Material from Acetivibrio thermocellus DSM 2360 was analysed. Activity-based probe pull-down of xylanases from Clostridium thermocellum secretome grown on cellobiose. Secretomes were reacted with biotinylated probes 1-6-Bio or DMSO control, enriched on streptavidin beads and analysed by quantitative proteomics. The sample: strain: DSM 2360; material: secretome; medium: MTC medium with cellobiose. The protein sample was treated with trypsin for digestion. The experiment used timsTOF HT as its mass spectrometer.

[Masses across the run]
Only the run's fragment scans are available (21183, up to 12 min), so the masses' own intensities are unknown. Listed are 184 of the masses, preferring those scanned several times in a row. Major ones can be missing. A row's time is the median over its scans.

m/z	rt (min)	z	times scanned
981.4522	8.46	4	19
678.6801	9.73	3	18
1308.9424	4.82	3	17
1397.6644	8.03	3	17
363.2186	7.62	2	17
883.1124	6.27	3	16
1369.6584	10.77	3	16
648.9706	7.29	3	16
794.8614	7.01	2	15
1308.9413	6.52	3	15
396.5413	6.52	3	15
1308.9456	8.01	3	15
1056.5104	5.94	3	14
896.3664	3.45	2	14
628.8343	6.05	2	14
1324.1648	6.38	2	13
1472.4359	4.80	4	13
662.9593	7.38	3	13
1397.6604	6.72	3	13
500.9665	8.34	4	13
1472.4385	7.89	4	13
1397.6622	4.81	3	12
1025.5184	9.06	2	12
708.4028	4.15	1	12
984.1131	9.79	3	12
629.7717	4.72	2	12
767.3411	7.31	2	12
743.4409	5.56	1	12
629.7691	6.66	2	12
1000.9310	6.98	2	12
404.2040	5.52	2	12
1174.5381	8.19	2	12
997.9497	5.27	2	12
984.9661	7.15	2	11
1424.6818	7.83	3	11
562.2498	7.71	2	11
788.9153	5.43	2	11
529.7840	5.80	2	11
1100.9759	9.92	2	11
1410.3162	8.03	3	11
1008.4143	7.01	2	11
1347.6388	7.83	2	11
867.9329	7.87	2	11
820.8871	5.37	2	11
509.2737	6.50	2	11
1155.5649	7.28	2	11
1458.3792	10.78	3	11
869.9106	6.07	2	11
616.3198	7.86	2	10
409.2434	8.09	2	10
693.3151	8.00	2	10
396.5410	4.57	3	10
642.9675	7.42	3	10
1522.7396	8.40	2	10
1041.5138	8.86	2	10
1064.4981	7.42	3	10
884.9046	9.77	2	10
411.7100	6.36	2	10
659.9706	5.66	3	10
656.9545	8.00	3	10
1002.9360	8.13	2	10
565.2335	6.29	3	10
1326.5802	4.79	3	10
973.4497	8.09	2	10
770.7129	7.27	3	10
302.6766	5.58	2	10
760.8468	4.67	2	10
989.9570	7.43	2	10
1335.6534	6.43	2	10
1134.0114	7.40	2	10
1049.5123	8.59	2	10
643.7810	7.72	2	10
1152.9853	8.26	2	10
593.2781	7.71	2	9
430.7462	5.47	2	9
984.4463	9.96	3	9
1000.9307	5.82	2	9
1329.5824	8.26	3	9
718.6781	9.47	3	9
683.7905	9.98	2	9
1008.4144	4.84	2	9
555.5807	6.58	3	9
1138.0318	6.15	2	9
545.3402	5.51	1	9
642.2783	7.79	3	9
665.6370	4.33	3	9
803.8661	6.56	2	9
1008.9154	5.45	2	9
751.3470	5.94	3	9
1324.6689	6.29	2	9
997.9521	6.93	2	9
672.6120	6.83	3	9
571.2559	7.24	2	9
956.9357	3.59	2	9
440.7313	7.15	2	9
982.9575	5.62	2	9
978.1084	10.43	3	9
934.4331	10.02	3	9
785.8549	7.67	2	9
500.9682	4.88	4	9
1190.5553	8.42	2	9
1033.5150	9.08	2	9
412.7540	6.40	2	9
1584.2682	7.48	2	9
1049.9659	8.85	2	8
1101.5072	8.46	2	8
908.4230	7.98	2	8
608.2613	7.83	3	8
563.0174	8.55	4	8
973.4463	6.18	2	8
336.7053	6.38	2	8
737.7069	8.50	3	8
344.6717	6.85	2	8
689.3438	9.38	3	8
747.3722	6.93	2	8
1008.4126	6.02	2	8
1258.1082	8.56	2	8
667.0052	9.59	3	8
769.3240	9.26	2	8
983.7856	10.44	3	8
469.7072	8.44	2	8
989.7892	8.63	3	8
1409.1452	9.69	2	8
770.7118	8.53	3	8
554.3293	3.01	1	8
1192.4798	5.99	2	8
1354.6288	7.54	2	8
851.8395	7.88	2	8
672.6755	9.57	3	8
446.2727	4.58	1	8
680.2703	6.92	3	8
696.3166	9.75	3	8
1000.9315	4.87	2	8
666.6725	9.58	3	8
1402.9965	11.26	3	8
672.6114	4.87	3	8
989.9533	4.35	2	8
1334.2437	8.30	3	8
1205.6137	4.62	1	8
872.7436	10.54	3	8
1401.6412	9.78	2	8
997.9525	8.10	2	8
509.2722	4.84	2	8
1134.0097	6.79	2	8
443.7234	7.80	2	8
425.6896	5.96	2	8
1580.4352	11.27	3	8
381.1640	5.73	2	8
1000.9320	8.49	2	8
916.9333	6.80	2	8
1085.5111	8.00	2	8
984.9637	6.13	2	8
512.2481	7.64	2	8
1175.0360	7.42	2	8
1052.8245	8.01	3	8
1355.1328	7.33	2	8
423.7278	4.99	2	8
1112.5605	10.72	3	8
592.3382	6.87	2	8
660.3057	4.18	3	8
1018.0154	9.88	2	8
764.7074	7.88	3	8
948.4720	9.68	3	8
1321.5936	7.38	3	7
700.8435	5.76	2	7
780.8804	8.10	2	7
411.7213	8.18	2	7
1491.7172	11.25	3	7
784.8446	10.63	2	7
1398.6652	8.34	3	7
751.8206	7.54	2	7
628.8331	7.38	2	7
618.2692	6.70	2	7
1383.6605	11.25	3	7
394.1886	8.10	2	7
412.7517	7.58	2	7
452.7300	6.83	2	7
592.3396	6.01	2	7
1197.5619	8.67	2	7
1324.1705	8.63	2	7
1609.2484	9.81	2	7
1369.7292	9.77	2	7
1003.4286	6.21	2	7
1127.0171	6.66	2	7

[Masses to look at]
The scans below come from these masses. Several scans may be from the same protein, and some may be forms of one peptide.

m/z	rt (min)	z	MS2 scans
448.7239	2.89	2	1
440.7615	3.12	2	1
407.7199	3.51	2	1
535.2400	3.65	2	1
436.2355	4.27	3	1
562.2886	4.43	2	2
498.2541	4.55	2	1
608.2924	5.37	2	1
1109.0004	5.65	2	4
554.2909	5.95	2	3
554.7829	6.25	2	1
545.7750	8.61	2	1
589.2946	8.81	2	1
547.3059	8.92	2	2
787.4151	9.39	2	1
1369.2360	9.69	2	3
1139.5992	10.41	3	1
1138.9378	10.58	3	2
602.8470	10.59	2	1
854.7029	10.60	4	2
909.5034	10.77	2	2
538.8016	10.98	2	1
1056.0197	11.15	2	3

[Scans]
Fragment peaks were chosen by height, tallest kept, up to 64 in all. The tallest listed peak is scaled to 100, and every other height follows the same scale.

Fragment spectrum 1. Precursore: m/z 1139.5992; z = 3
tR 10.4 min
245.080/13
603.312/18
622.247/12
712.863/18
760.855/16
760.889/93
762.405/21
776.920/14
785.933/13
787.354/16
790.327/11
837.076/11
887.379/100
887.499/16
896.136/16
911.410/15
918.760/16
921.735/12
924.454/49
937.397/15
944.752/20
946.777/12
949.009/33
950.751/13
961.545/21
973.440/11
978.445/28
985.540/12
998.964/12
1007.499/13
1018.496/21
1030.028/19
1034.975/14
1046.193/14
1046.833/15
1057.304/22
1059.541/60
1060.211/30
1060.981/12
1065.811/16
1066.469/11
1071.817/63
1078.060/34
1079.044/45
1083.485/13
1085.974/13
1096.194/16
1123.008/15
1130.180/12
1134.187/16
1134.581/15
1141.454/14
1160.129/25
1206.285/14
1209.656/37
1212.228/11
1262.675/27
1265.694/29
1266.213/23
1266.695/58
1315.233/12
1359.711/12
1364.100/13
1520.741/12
First choice: AKPAFYAIVN(+0.98)SVPPLPTEPPVQVIPGDVN(+0.98)GDGR 55%
Assignments: y8 (790.327), y9 (887.379), y15 (1520.741), y15++ (760.889), y18++ (924.454), y21++ (1078.060), b9 (961.545), b12 (1262.675), b13 (1359.711), b18++ (949.009), b24++ (1265.694), b10-NH3 (1059.541), b15-NH3++ (776.920)

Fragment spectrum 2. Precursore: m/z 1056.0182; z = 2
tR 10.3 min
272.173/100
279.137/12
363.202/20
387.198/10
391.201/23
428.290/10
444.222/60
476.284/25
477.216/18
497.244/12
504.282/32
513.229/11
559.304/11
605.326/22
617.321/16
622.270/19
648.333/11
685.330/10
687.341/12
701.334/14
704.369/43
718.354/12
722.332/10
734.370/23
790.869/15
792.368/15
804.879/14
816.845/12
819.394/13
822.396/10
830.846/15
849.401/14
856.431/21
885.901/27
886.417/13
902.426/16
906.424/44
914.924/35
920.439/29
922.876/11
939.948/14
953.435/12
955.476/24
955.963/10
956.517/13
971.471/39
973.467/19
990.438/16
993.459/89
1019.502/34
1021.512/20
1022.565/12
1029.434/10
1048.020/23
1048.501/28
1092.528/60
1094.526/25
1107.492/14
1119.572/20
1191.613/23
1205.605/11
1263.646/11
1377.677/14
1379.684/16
First choice: GILGYTEDAVVSSDFIGDPR 99%
Assignments: y2 (272.173), y3 (387.198), y4 (444.222), y6 (704.369), y7 (819.394), y8 (906.424), y9 (993.459), y10 (1092.528), y11 (1191.613), y13 (1377.677), y16++ (885.901), b5 (504.282), b6 (605.326), b7 (734.370), b8 (849.401), b9 (920.439), b10 (1019.502), b12 (1205.605), y6-NH3 (687.341), b9-H2O (902.426), a5 (476.284)

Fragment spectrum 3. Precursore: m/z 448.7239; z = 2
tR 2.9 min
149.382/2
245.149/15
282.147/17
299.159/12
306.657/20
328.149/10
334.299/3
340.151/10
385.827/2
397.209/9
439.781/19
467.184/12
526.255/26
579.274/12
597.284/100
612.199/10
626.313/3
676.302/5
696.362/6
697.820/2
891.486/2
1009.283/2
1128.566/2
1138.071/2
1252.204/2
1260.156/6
First choice: EAVAESYK 99%
Assignments: y3 (397.209), y4 (526.255), y5 (597.284), y6 (696.362), y5-H2O (579.274), b3-H2O (282.147)

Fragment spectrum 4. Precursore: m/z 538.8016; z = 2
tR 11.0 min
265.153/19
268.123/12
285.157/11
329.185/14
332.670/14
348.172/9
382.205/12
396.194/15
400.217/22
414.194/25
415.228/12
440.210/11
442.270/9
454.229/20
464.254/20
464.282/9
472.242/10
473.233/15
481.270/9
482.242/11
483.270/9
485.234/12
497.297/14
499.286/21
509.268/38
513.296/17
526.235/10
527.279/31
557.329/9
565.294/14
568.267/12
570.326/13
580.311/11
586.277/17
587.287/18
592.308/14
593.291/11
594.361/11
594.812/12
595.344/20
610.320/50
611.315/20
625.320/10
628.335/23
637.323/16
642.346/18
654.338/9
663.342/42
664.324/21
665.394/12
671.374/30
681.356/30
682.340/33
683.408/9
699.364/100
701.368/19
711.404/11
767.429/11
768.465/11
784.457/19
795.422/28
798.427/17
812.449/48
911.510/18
First choice: EGINITALVF 99%
Assignments: y2 (265.153), b4 (414.194), b5 (527.279), b6 (628.335), b7 (699.364), b8 (812.449), b9 (911.510), b5-H2O (509.268), b6-H2O (610.320), b7-H2O (681.356), b7-NH3 (682.340), b8-NH3 (795.422), a5 (499.286), a8 (784.457), int. NITA (400.217)

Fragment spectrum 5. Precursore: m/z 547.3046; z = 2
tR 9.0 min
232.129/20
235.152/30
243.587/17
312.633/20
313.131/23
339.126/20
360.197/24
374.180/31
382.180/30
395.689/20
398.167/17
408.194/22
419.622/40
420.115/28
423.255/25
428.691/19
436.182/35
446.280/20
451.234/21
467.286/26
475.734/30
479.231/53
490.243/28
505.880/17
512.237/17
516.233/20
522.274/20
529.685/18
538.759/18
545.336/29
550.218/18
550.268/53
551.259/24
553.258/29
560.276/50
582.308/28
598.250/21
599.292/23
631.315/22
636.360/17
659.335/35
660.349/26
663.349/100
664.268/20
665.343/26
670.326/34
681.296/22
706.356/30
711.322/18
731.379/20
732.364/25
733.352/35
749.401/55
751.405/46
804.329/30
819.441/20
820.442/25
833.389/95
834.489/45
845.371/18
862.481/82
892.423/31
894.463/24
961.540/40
First choice: AKPAFYAIVN 55%
Assignments: y2 (232.129), y8 (894.463), b7 (749.401), b8 (862.481), b9 (961.540), b6-H2O (660.349), b7-H2O (731.379), b7-NH3 (732.364), a8 (834.489)

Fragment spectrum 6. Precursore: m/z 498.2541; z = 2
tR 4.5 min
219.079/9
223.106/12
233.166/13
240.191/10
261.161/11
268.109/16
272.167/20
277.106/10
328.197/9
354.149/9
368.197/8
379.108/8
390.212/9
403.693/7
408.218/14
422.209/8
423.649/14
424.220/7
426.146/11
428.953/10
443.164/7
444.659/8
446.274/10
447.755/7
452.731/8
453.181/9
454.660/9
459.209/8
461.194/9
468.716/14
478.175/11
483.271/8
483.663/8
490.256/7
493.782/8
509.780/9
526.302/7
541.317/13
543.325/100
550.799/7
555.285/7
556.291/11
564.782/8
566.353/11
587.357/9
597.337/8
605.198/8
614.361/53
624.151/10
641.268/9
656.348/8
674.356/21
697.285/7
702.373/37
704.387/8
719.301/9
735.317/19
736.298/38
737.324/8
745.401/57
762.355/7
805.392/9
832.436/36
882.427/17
First choice: YSMAPTAVR 99%
Assignments: y4 (446.274), y5 (543.325), y5++ (272.167), y6 (614.361), y7 (745.401), y8 (832.436), b4 (453.181), y3-NH3 (328.197), y5-NH3 (526.302), y6-NH3 (597.337), a2 (223.106), a3 (354.149)

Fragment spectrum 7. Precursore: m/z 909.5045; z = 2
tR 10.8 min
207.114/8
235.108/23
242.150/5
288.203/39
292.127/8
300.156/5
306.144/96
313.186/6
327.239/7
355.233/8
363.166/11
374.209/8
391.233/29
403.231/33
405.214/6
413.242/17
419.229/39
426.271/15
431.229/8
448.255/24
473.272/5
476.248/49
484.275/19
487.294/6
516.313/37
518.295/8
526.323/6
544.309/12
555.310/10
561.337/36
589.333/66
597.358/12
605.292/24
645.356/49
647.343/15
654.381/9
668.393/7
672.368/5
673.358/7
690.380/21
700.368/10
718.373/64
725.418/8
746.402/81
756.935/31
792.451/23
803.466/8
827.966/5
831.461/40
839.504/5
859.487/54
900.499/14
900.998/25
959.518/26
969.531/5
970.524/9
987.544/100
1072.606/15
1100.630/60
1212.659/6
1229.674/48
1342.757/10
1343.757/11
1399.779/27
First choice: YAALGLEIQLTELDIR 99%
Assignments: y2 (288.203), y3 (403.231), y4 (516.313), y5 (645.356), y6 (746.402), y7 (859.487), y8 (987.544), y9 (1100.630), y10 (1229.674), y11 (1342.757), y12 (1399.779), y13++ (756.935), y14++ (792.451), y15++ (827.966), b2 (235.108), b3 (306.144), b4 (419.229), b5 (476.248), b6 (589.333), b7 (718.373), b8 (831.461), b9 (959.518), b10 (1072.606), y8-H2O (969.531), y8-NH3 (970.524), b7-H2O (700.368), a2 (207.114), a4 (391.233), a5 (448.255), a6 (561.337), a7 (690.380), a8 (803.466), p-H2O++ (900.499), p-NH3++ (900.998), int. IQ (242.150), int. GLE (300.156), int. AALG (313.186), int. IQL (355.233), int. LGLE (413.242), int. LEIQ (484.275), y11 M+1 (1343.757)

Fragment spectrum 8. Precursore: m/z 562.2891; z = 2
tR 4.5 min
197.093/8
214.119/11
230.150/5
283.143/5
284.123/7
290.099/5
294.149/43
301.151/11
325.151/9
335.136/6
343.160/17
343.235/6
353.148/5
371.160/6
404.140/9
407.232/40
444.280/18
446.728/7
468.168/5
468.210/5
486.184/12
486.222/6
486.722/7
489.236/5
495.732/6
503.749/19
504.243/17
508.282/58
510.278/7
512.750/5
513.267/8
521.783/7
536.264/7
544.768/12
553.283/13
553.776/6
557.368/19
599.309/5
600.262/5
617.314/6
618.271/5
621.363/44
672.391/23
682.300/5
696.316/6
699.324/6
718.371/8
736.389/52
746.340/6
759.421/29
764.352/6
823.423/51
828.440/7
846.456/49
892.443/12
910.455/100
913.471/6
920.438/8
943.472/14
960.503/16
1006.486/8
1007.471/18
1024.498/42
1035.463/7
First choice: VNSSDLTLM(+15.99)K 99%
Assignments: y2 (294.149), y3 (407.232), y4 (508.282), y5 (621.363), y6 (736.389), y7 (823.423), y8 (910.455), y9 (1024.498), y9++ (512.750), b2 (214.119), b3 (301.151), y2-CH4SO (230.150), y3-CH4SO (343.235), y4-CH4SO (444.280), y5-CH4SO (557.368), y6-CH4SO (672.391), y7-CH4SO (759.421), y8-CH4SO (846.456), y8-H2O (892.443), y8-H2O++ (446.728), y9-CH4SO (960.503), y9-H2O (1006.486), y9-NH3 (1007.471), y9-H2O++ (503.749), y9-NH3++ (504.243), b2-NH3 (197.093), b3-H2O (283.143), b3-NH3 (284.123), b4-NH3 (371.160), b5-NH3 (486.184), b7-H2O (699.324), p-H2O++ (553.283), p-NH3++ (553.776), int. SSD (290.099), int. NSSD (404.140)

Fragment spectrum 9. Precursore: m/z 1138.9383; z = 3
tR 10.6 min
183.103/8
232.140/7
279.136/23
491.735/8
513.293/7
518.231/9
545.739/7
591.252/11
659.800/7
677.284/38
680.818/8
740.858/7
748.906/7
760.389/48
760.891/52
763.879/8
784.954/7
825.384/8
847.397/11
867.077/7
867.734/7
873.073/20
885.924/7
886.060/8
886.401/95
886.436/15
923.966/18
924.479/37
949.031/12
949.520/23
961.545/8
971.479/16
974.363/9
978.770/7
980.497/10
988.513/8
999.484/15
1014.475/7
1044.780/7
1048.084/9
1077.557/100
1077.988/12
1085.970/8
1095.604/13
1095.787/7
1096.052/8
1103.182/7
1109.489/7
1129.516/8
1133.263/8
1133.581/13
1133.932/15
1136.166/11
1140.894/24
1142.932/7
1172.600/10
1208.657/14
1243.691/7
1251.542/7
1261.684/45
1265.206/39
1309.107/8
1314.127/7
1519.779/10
First choice: AKPAFYAIVNSVPPLPTEPPVQVIPGDVNGDGR 90%
Assignments: y2 (232.140), y5 (518.231), y9 (886.401), y10 (999.484), y15 (1519.779), y15++ (760.389), y18++ (923.966), y19++ (980.497), y21++ (1077.557), b9 (961.545), b12 (1261.684), b15++ (784.954), b23++ (1208.657), b24++ (1265.206), y10-NH3++ (491.735), b12-H2O (1243.691), b19-NH3++ (988.513), p-NH3+++ (1133.263), y15++ M+1 (760.891)

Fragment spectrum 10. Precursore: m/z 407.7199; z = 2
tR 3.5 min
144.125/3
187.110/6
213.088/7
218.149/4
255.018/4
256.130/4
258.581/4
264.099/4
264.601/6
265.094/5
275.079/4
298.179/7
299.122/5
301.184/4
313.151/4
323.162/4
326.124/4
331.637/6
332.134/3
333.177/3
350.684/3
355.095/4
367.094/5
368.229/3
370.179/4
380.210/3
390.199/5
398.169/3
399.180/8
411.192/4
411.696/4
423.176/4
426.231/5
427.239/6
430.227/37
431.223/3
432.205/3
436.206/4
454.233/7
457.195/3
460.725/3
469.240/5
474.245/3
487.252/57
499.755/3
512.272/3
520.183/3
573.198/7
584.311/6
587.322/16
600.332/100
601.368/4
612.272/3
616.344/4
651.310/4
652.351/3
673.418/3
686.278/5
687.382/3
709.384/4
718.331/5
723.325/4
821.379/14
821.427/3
First choice: DVIGPDAK 99%
Assignments: y2 (218.149), y3 (333.177), y4 (430.227), y5 (487.252), y6 (600.332), y5-H2O (469.240), int. PD (213.088)

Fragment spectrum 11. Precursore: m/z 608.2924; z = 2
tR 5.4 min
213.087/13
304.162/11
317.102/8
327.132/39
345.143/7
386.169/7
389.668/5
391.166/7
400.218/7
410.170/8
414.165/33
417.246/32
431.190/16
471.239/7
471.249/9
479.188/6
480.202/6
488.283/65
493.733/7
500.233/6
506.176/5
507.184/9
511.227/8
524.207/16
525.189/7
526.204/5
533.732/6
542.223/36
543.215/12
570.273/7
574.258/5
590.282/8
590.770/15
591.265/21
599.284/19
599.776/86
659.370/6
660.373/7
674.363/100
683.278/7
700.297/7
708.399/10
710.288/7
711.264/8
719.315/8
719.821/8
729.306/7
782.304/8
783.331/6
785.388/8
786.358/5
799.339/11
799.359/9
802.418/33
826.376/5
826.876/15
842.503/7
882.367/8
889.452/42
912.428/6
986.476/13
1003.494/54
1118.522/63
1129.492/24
First choice: PDNSQWALER 99%
Assignments: y2 (304.162), y3 (417.246), y4 (488.283), y5 (674.363), y6 (802.418), y7 (889.452), y8 (1003.494), y9 (1118.522), b2 (213.087), b3 (327.132), b4 (414.165), b5 (542.223), b7 (799.339), b8 (912.428), y3-NH3 (400.218), y6-NH3 (785.388), y8-NH3 (986.476), y8-NH3++ (493.733), b5-H2O (524.207), b5-NH3 (525.189), b6-H2O (710.288), b7-NH3 (782.304), a4 (386.169), p-H2O++ (599.284), p-NH3++ (599.776)

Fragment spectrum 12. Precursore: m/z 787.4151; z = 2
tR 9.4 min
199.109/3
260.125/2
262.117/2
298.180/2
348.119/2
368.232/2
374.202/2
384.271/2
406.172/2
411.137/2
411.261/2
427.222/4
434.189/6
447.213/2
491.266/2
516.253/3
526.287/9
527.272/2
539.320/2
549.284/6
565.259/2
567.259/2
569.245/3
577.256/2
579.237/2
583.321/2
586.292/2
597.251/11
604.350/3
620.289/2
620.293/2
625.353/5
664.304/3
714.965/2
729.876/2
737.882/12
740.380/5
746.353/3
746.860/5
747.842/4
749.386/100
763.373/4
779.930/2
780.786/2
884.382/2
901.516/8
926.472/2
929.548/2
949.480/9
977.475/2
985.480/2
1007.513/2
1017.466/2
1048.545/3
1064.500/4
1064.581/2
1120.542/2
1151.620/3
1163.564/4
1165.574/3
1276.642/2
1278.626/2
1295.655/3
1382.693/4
First choice: VPTLDVSVVDLTC(+57.02)R 99%
Assignments: y4 (549.284), y5 (664.304), y6 (763.373), y8 (949.480), y9 (1048.545), y10 (1163.564), y11 (1276.642), y13++ (737.882), b3 (298.180), b4 (411.261), b5 (526.287), b6 (625.353), y6-NH3 (746.353), y9-NH3++ (516.253)

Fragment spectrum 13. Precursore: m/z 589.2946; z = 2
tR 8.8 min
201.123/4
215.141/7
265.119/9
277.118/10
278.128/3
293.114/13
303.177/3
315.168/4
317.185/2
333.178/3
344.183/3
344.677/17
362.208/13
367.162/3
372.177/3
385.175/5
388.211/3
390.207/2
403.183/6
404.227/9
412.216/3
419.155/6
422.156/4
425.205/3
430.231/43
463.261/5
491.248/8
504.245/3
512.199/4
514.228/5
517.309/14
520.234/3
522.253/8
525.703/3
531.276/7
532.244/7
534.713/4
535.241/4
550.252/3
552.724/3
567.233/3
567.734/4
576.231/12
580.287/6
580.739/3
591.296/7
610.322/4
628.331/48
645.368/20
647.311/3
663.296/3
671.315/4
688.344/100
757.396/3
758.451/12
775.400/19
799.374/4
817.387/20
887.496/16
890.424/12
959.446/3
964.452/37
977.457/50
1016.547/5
First choice: SISDFPTPEGK 99%
Assignments: y3 (333.178), y4 (430.231), y5 (531.276), y6 (628.331), y7 (775.400), y8 (890.424), y9 (977.457), b2 (201.123), b4 (403.183), b5 (550.252), b6 (647.311), y3-H2O (315.168), y4-H2O (412.216), y6-H2O (610.322), y7-H2O (757.396), y9-H2O (959.446), b4-H2O (385.175), b5-H2O (532.244), a5 (522.253), p-H2O++ (580.287), int. PTPE (425.205)

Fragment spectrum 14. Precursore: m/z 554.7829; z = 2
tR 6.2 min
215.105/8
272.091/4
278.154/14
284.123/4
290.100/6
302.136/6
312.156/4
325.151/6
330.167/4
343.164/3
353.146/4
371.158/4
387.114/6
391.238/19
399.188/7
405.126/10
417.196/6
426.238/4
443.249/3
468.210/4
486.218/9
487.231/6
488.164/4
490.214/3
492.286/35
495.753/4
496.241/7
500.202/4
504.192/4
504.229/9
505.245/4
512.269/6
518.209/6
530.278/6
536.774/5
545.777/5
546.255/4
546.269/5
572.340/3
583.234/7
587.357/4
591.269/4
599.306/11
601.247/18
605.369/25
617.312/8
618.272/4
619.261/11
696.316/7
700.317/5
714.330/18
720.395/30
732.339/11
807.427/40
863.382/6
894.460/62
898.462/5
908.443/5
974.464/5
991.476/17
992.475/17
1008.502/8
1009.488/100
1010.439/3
First choice: VN(+0.98)SSDLTLMK 99%
Assignments: y2 (278.154), y3 (391.238), y4 (492.286), y5 (605.369), y6 (720.395), y7 (807.427), y8 (894.460), y9 (1009.488), y9++ (505.245), b2 (215.105), b3 (302.136), b5 (504.192), y5-H2O (587.357), y9-H2O (991.476), y9-NH3 (992.475), y9-H2O++ (496.241), b3-H2O (284.123), b4-H2O (371.158), b7-H2O (700.317), p-H2O++ (545.777), p-NH3++ (546.269), int. N(+0.98)SS-H2O (272.091), int. N(+0.98)SS (290.100), int. DLT-H2O (312.156), int. DLT (330.167), int. N(+0.98)SSD (405.126), int. SDLT (417.196), int. DLTL (443.249)

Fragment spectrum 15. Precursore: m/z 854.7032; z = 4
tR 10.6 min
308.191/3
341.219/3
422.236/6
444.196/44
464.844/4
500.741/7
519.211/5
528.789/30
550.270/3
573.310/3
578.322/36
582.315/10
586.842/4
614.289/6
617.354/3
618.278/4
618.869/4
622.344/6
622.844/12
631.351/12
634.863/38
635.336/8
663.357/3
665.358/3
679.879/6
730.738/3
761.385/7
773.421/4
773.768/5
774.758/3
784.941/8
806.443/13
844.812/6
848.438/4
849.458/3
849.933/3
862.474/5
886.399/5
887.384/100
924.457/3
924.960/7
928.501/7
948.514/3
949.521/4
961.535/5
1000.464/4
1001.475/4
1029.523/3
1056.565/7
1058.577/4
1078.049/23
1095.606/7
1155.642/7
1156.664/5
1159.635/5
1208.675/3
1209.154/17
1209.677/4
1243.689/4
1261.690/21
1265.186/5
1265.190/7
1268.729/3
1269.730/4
Against scan 9, the neutral mass is about 0.99 Da heavier. Shared peaks include scan 9's b9, b12, b15++, b23++ and b24++. Moved by the same mass, divided by the ion's charge: scan 9's y5 to 519.211, y9 to 887.384, y10 to 1000.464, y18++ to 924.457, y21++ to 1078.049.
First choice: AKPAFYAIVNSVPPLPTEPPVQVIPGDVN(+0.98)GDGR 85%
Assignments: y5 (519.211), y6 (618.278), y9 (887.384), y9++ (444.196), y10 (1000.464), y10++ (500.741), y11++ (550.270), y12++ (614.289), y18++ (924.457), y20++ (1029.523), y21++ (1078.049), b8 (862.474), b9 (961.535), b12 (1261.690), b12++ (631.351), b13++ (679.879), b15++ (784.941), b18++ (948.514), b23++ (1208.675), b24++ (1265.190), b10-NH3 (1058.577), b11-NH3++ (573.310), b12-H2O (1243.689), b12-H2O++ (622.344), b12-NH3++ (622.844), int. QVI (341.219), int. PPVQ (422.236), int. PPLPTE (635.336), y10 M+1 (1001.475)

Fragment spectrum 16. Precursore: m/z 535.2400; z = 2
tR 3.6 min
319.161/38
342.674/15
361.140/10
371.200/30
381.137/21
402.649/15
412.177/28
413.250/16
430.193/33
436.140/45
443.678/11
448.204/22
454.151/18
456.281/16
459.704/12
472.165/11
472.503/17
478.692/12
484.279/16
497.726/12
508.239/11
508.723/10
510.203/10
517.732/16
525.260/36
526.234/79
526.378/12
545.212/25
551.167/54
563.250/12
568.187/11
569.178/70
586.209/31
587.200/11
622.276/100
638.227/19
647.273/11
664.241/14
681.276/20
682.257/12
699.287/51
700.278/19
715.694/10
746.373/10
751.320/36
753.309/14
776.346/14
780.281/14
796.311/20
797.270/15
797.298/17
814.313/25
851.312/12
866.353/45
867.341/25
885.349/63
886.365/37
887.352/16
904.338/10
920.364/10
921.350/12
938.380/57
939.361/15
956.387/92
First choice: IAADLNEDGK + an aluminium ion in place of three protons (+23.958 Da) (site open) 90%
Assignments: y3 (319.161), y4 (472.165), y5 (586.209), y6 (699.287), y7 (814.313), y8 (885.349), y9 (956.387), y9++ (478.692), b5 (484.279), b7 (751.320), b8 (866.353), y4-H2O (454.151), y5-H2O (568.187), y5-NH3 (569.178), y6-H2O (681.276), y6-NH3 (682.257), y7-H2O (796.311), y7-NH3 (797.298), y8-H2O (867.341), y9-H2O (938.380), y9-NH3 (939.361), a5 (456.281), p-H2O++ (526.234), int. LNE(+23.96) (381.137)

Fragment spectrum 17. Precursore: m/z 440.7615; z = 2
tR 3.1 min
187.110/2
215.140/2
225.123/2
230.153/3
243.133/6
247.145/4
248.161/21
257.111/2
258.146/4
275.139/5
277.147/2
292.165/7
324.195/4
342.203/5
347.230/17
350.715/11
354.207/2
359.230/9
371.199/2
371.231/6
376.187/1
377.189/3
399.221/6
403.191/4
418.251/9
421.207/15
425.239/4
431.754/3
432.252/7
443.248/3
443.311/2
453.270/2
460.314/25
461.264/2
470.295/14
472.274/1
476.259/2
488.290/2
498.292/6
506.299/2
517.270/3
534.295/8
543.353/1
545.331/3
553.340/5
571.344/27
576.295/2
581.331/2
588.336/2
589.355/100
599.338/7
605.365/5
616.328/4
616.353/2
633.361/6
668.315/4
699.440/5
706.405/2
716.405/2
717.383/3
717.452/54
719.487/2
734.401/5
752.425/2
First choice: YKELVTK 99%
Assignments: y2 (248.161), y3 (347.230), y4 (460.314), y5 (589.355), y6 (717.452), y6++ (359.230), b2 (292.165), b3 (421.207), b4 (534.295), b5 (633.361), b6 (734.401), y2-H2O (230.153), y5-H2O (571.344), y6-H2O (699.440), y6-NH3++ (350.715), b2-NH3 (275.139), b3-H2O (403.191), b4-NH3 (517.270), b5-NH3 (616.328), b6-H2O (716.405), b6-NH3 (717.383), a4 (506.299), a5 (605.365), p-H2O++ (431.754), p-NH3++ (432.252), int. EL-CO (215.140), int. EL-H2O (225.123), int. EL (243.133), int. KE (258.146), int. ELV (342.203), int. KEL (371.231), int. ELVT (443.248), int. KELV (470.295)

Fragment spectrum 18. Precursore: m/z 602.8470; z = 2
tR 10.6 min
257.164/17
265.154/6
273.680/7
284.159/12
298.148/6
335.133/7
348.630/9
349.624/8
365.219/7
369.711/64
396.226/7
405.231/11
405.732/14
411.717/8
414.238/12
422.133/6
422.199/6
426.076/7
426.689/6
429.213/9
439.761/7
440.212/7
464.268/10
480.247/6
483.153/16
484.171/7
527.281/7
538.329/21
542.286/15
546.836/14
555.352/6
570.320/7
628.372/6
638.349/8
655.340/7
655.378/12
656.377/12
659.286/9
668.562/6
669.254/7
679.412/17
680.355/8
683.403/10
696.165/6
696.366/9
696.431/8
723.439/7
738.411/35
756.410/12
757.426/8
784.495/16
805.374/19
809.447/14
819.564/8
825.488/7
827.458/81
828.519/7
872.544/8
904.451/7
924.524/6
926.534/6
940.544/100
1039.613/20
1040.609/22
Against scan 4, this peptide measures about 128.09 Da heavier. Recurring here: that scan's y2. Shifted by that mass: that scan's b4 to 542.286 (b5 here), b5 to 655.378 (b6 here), b6 to 756.410 (b7 here), b7 to 827.458 (b8 here), b8 to 940.544 (b9 here).
First choice: KEGINITALVF 98%
Assignments: y2 (265.154), b5 (542.286), b6 (655.378), b7 (756.410), b8 (827.458), b8++ (414.238), b9 (940.544), b10 (1039.613), b6-NH3 (638.349), b7-H2O (738.411), b7-H2O++ (369.711), b8-H2O (809.447), b8-H2O++ (405.231), b10 M+1 (1040.609)

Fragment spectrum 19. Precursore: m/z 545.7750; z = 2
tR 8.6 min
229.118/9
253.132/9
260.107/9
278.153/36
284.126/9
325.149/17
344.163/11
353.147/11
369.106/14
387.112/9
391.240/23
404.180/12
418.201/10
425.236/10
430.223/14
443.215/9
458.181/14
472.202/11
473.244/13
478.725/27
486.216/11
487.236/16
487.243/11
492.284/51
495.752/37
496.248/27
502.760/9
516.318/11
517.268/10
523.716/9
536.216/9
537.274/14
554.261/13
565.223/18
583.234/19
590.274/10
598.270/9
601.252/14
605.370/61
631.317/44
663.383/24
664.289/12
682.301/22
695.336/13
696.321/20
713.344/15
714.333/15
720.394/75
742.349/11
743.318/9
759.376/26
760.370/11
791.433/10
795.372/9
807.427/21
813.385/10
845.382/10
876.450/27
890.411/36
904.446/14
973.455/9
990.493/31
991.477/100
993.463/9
Against scan 14, the neutral mass is about 18.02 Da lighter. Shared peaks include that scan's y2, y3, y4, y5, y6 and y7. Shifted by that mass, divided by the ion's charge: that scan's b3 to 284.126, y9 to 991.477, y9++ to 496.248.
First choice: VN(-17.03)SSDLTLMK 75%
Assignments: y2 (278.153), y3 (391.240), y4 (492.284), y5 (605.370), y6 (720.394), y7 (807.427), y9 (991.477), y9++ (496.248), b3 (284.126), y8-H2O (876.450), y9-H2O (973.455), y9-H2O++ (487.236), b4-H2O (353.147), b7-H2O (682.301), int. DL (229.118), int. N(-17.03)SSD (387.112)

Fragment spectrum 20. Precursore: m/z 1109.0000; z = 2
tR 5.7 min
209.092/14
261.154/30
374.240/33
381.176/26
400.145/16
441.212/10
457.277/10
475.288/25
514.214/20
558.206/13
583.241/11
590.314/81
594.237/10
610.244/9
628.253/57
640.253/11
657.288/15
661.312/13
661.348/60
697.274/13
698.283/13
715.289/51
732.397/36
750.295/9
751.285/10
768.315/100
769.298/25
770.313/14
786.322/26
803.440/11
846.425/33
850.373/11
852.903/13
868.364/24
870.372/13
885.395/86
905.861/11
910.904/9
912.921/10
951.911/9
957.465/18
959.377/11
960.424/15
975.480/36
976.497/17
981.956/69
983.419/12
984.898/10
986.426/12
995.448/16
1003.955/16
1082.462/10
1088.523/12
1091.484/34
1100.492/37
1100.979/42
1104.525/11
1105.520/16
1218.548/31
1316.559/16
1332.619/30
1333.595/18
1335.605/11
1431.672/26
First choice: (-17.03)-QVSTDNSAVNNEENAADTLNK 99%
Assignments: y2 (261.154), y3 (374.240), y4 (475.288), y5 (590.314), y6 (661.348), y7 (732.397), y8 (846.425), y9 (975.480), y10 (1104.525), y11 (1218.548), y12 (1332.619), y13 (1431.672), y18++ (960.424), y19++ (1003.955), b5 (514.214), b6 (628.253), b7 (715.289), b8 (786.322), b9 (885.395), y4-H2O (457.277), y9-H2O (957.465), y18-NH3++ (951.911), y19-NH3++ (995.448), b4-H2O (381.176), b6-H2O (610.244), b7-H2O (697.274), b8-H2O (768.315), b8-NH3 (769.298), b9-NH3 (868.364), p-NH3++ (1100.492)

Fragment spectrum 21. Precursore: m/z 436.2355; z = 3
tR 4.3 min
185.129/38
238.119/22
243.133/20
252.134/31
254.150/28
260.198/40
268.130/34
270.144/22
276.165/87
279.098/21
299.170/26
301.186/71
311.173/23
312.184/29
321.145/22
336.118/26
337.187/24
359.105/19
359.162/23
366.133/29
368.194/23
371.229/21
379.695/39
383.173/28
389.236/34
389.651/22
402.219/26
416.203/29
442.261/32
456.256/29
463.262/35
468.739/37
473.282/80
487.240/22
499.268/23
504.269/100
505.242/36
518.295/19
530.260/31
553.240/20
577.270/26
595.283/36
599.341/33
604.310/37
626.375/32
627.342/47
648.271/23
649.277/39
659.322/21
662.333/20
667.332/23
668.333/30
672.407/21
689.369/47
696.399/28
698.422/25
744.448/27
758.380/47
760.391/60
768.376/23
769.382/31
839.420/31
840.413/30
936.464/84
First choice: LEKPATYDEIK 99%
Assignments: y2 (260.198), y3 (389.236), y4 (504.269), y5 (667.332), y6 (768.376), y7 (839.420), y8 (936.464), y8++ (468.739), b2 (243.133), b3 (371.229), b7++ (402.219), y4-NH3 (487.240), int. PAT-H2O (252.134), int. PAT (270.144)

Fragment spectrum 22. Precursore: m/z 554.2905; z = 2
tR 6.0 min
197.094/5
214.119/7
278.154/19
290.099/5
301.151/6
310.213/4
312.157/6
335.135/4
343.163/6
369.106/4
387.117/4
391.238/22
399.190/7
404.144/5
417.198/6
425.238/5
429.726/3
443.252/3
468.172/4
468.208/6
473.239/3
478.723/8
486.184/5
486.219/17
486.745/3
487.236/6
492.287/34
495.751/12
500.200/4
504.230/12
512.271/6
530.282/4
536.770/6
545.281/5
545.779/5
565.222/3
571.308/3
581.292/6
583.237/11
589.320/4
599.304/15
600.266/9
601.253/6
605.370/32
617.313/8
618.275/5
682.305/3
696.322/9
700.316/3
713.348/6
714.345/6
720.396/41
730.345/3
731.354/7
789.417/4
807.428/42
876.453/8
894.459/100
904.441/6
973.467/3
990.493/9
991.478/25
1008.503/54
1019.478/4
Against scan 14, the neutral mass is about 0.98 Da lighter. Recurring here: that scan's y2, y3, y4, y5, y6, y7 and y8. Shifted by that mass: scan 14's b2 to 214.119, b3 to 301.151, y9 to 1008.503.
First choice: VNSSDLTLMK 99%
Assignments: y2 (278.154), y3 (391.238), y4 (492.287), y5 (605.370), y6 (720.396), y7 (807.428), y8 (894.459), y9 (1008.503), b2 (214.119), b3 (301.151), y7-H2O (789.417), y8-H2O (876.453), y9-H2O (990.493), y9-NH3 (991.478), y9-H2O++ (495.751), b2-NH3 (197.094), b5-NH3 (486.184), b7-NH3 (700.316), p-H2O++ (545.281), p-NH3++ (545.779), int. SSD (290.099), int. NSSD (404.144), int. SDLT (417.198), int. DLTL (443.252)

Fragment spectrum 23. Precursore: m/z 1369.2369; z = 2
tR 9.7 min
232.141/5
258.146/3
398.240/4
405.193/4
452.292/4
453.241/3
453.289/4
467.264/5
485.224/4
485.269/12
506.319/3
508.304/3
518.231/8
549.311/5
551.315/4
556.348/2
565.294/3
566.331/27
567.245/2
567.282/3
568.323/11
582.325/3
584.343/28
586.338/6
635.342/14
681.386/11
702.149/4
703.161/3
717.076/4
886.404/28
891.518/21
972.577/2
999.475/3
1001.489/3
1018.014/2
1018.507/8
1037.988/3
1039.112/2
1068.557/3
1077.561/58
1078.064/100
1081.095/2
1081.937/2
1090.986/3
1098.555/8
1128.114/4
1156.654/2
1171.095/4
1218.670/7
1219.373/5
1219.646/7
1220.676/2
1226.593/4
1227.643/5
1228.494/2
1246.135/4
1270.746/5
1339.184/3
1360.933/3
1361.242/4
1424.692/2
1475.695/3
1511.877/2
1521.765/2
Relative to scan 9, this peptide measures about 677.33 Da lighter. Recurring here: that scan's y2, y5, y9, y10 and y21++. Moved by the same mass: scan 9's b12 to 584.343 (b6 here).
First choice: AIVNSVPPLPTEPPVQVIPGDVNGDGR 99%
Assignments: y2 (232.141), y5 (518.231), y9 (886.404), y10 (999.475), y11 (1098.555), y12 (1226.593), y21++ (1077.561), y24++ (1227.643), b4 (398.240), b5 (485.269), b6 (584.343), b7 (681.386), b9 (891.518), b12 (1218.670), y21-H2O++ (1068.557), b5-H2O (467.264), b6-H2O (566.331), a6 (556.348), int. PPLPTE (635.342), y21++ M+1 (1078.064)

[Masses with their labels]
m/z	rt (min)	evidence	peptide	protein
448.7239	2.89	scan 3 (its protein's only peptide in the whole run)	EAVAESYK	gpmI (rests on one peptide)
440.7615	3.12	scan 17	YKELVTK	Beta-xylanase (A3DGI0)
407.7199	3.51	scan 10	DVIGPDAK	pgk
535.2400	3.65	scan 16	IAADLNEDGK with an aluminium ion in place of three protons (+23.958 Da); the site is not settled	Beta-xylanase (A3DGI0)
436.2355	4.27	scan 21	LEKPATYDEIK	Glyceraldehyde-3-phosphate dehydrogenase (A3DBP9)
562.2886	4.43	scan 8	VNSSDLTLM(+15.99)K	Beta-xylanase (A3DGI0)
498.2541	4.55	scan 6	YSMAPTAVR	pgk
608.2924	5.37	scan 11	PDNSQWALER	Beta-xylanase (A3DGI0)
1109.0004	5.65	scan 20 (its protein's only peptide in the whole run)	(-17.03)-QVSTDNSAVNNEENAADTLNK	infB (rests on one peptide)
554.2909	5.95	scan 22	VNSSDLTLMK	Beta-xylanase (A3DGI0)
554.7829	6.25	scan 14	VN(+0.98)SSDLTLMK	Beta-xylanase (A3DGI0)
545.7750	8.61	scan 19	VN(-17.03)SSDLTLMK (uncertain)	Beta-xylanase (A3DGI0), if the peptide is right
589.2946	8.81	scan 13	SISDFPTPEGK	Beta-xylanase (A3DGI0)
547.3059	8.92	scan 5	AKPAFYAIVN (uncertain)	Beta-xylanase (A3DGI0), if the peptide is right
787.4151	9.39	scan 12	VPTLDVSVVDLTC(+57.02)R	Glyceraldehyde-3-phosphate dehydrogenase (A3DBP9)
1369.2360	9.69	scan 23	AIVNSVPPLPTEPPVQVIPGDVNGDGR	Beta-xylanase (A3DGI0)
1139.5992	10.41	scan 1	AKPAFYAIVN(+0.98)SVPPLPTEPPVQVIPGDVN(+0.98)GDGR (uncertain)	Beta-xylanase (A3DGI0), if the peptide is right
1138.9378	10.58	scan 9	AKPAFYAIVNSVPPLPTEPPVQVIPGDVNGDGR	Beta-xylanase (A3DGI0)
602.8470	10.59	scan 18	KEGINITALVF	Beta-xylanase (A3DGI0)
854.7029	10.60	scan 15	AKPAFYAIVNSVPPLPTEPPVQVIPGDVN(+0.98)GDGR	Beta-xylanase (A3DGI0)
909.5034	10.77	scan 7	YAALGLEIQLTELDIR	Beta-xylanase (A3DGI0)
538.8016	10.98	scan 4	EGINITALVF	Beta-xylanase (A3DGI0)
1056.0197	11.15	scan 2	GILGYTEDAVVSSDFIGDPR	Glyceraldehyde-3-phosphate dehydrogenase (A3DBP9)

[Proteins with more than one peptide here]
- Scans 2, 12 and 21: 3 peptides of Glyceraldehyde-3-phosphate dehydrogenase (Cthe_0137, A3DBP9). These scans cover residues 234-258 and 271-290 of its 336 residues.
- Scans 4, 7, 8, 9, 11, 13, 14, 15, 16, 17, 18, 22 and 23: 10 peptides of Beta-xylanase (Cthe_1838, A3DGI0). These scans cover residues 458-473, 475-484, 489-495, 501-511, 534-576 and 582-602 of its 619 residues. Scans 1, 5 and 19 may belong here too.
- Scans 6 and 10: 2 peptides of Phosphoglycerate kinase (pgk, A3DBQ0). These scans cover residues 75-83 and 97-104 of its 397 residues.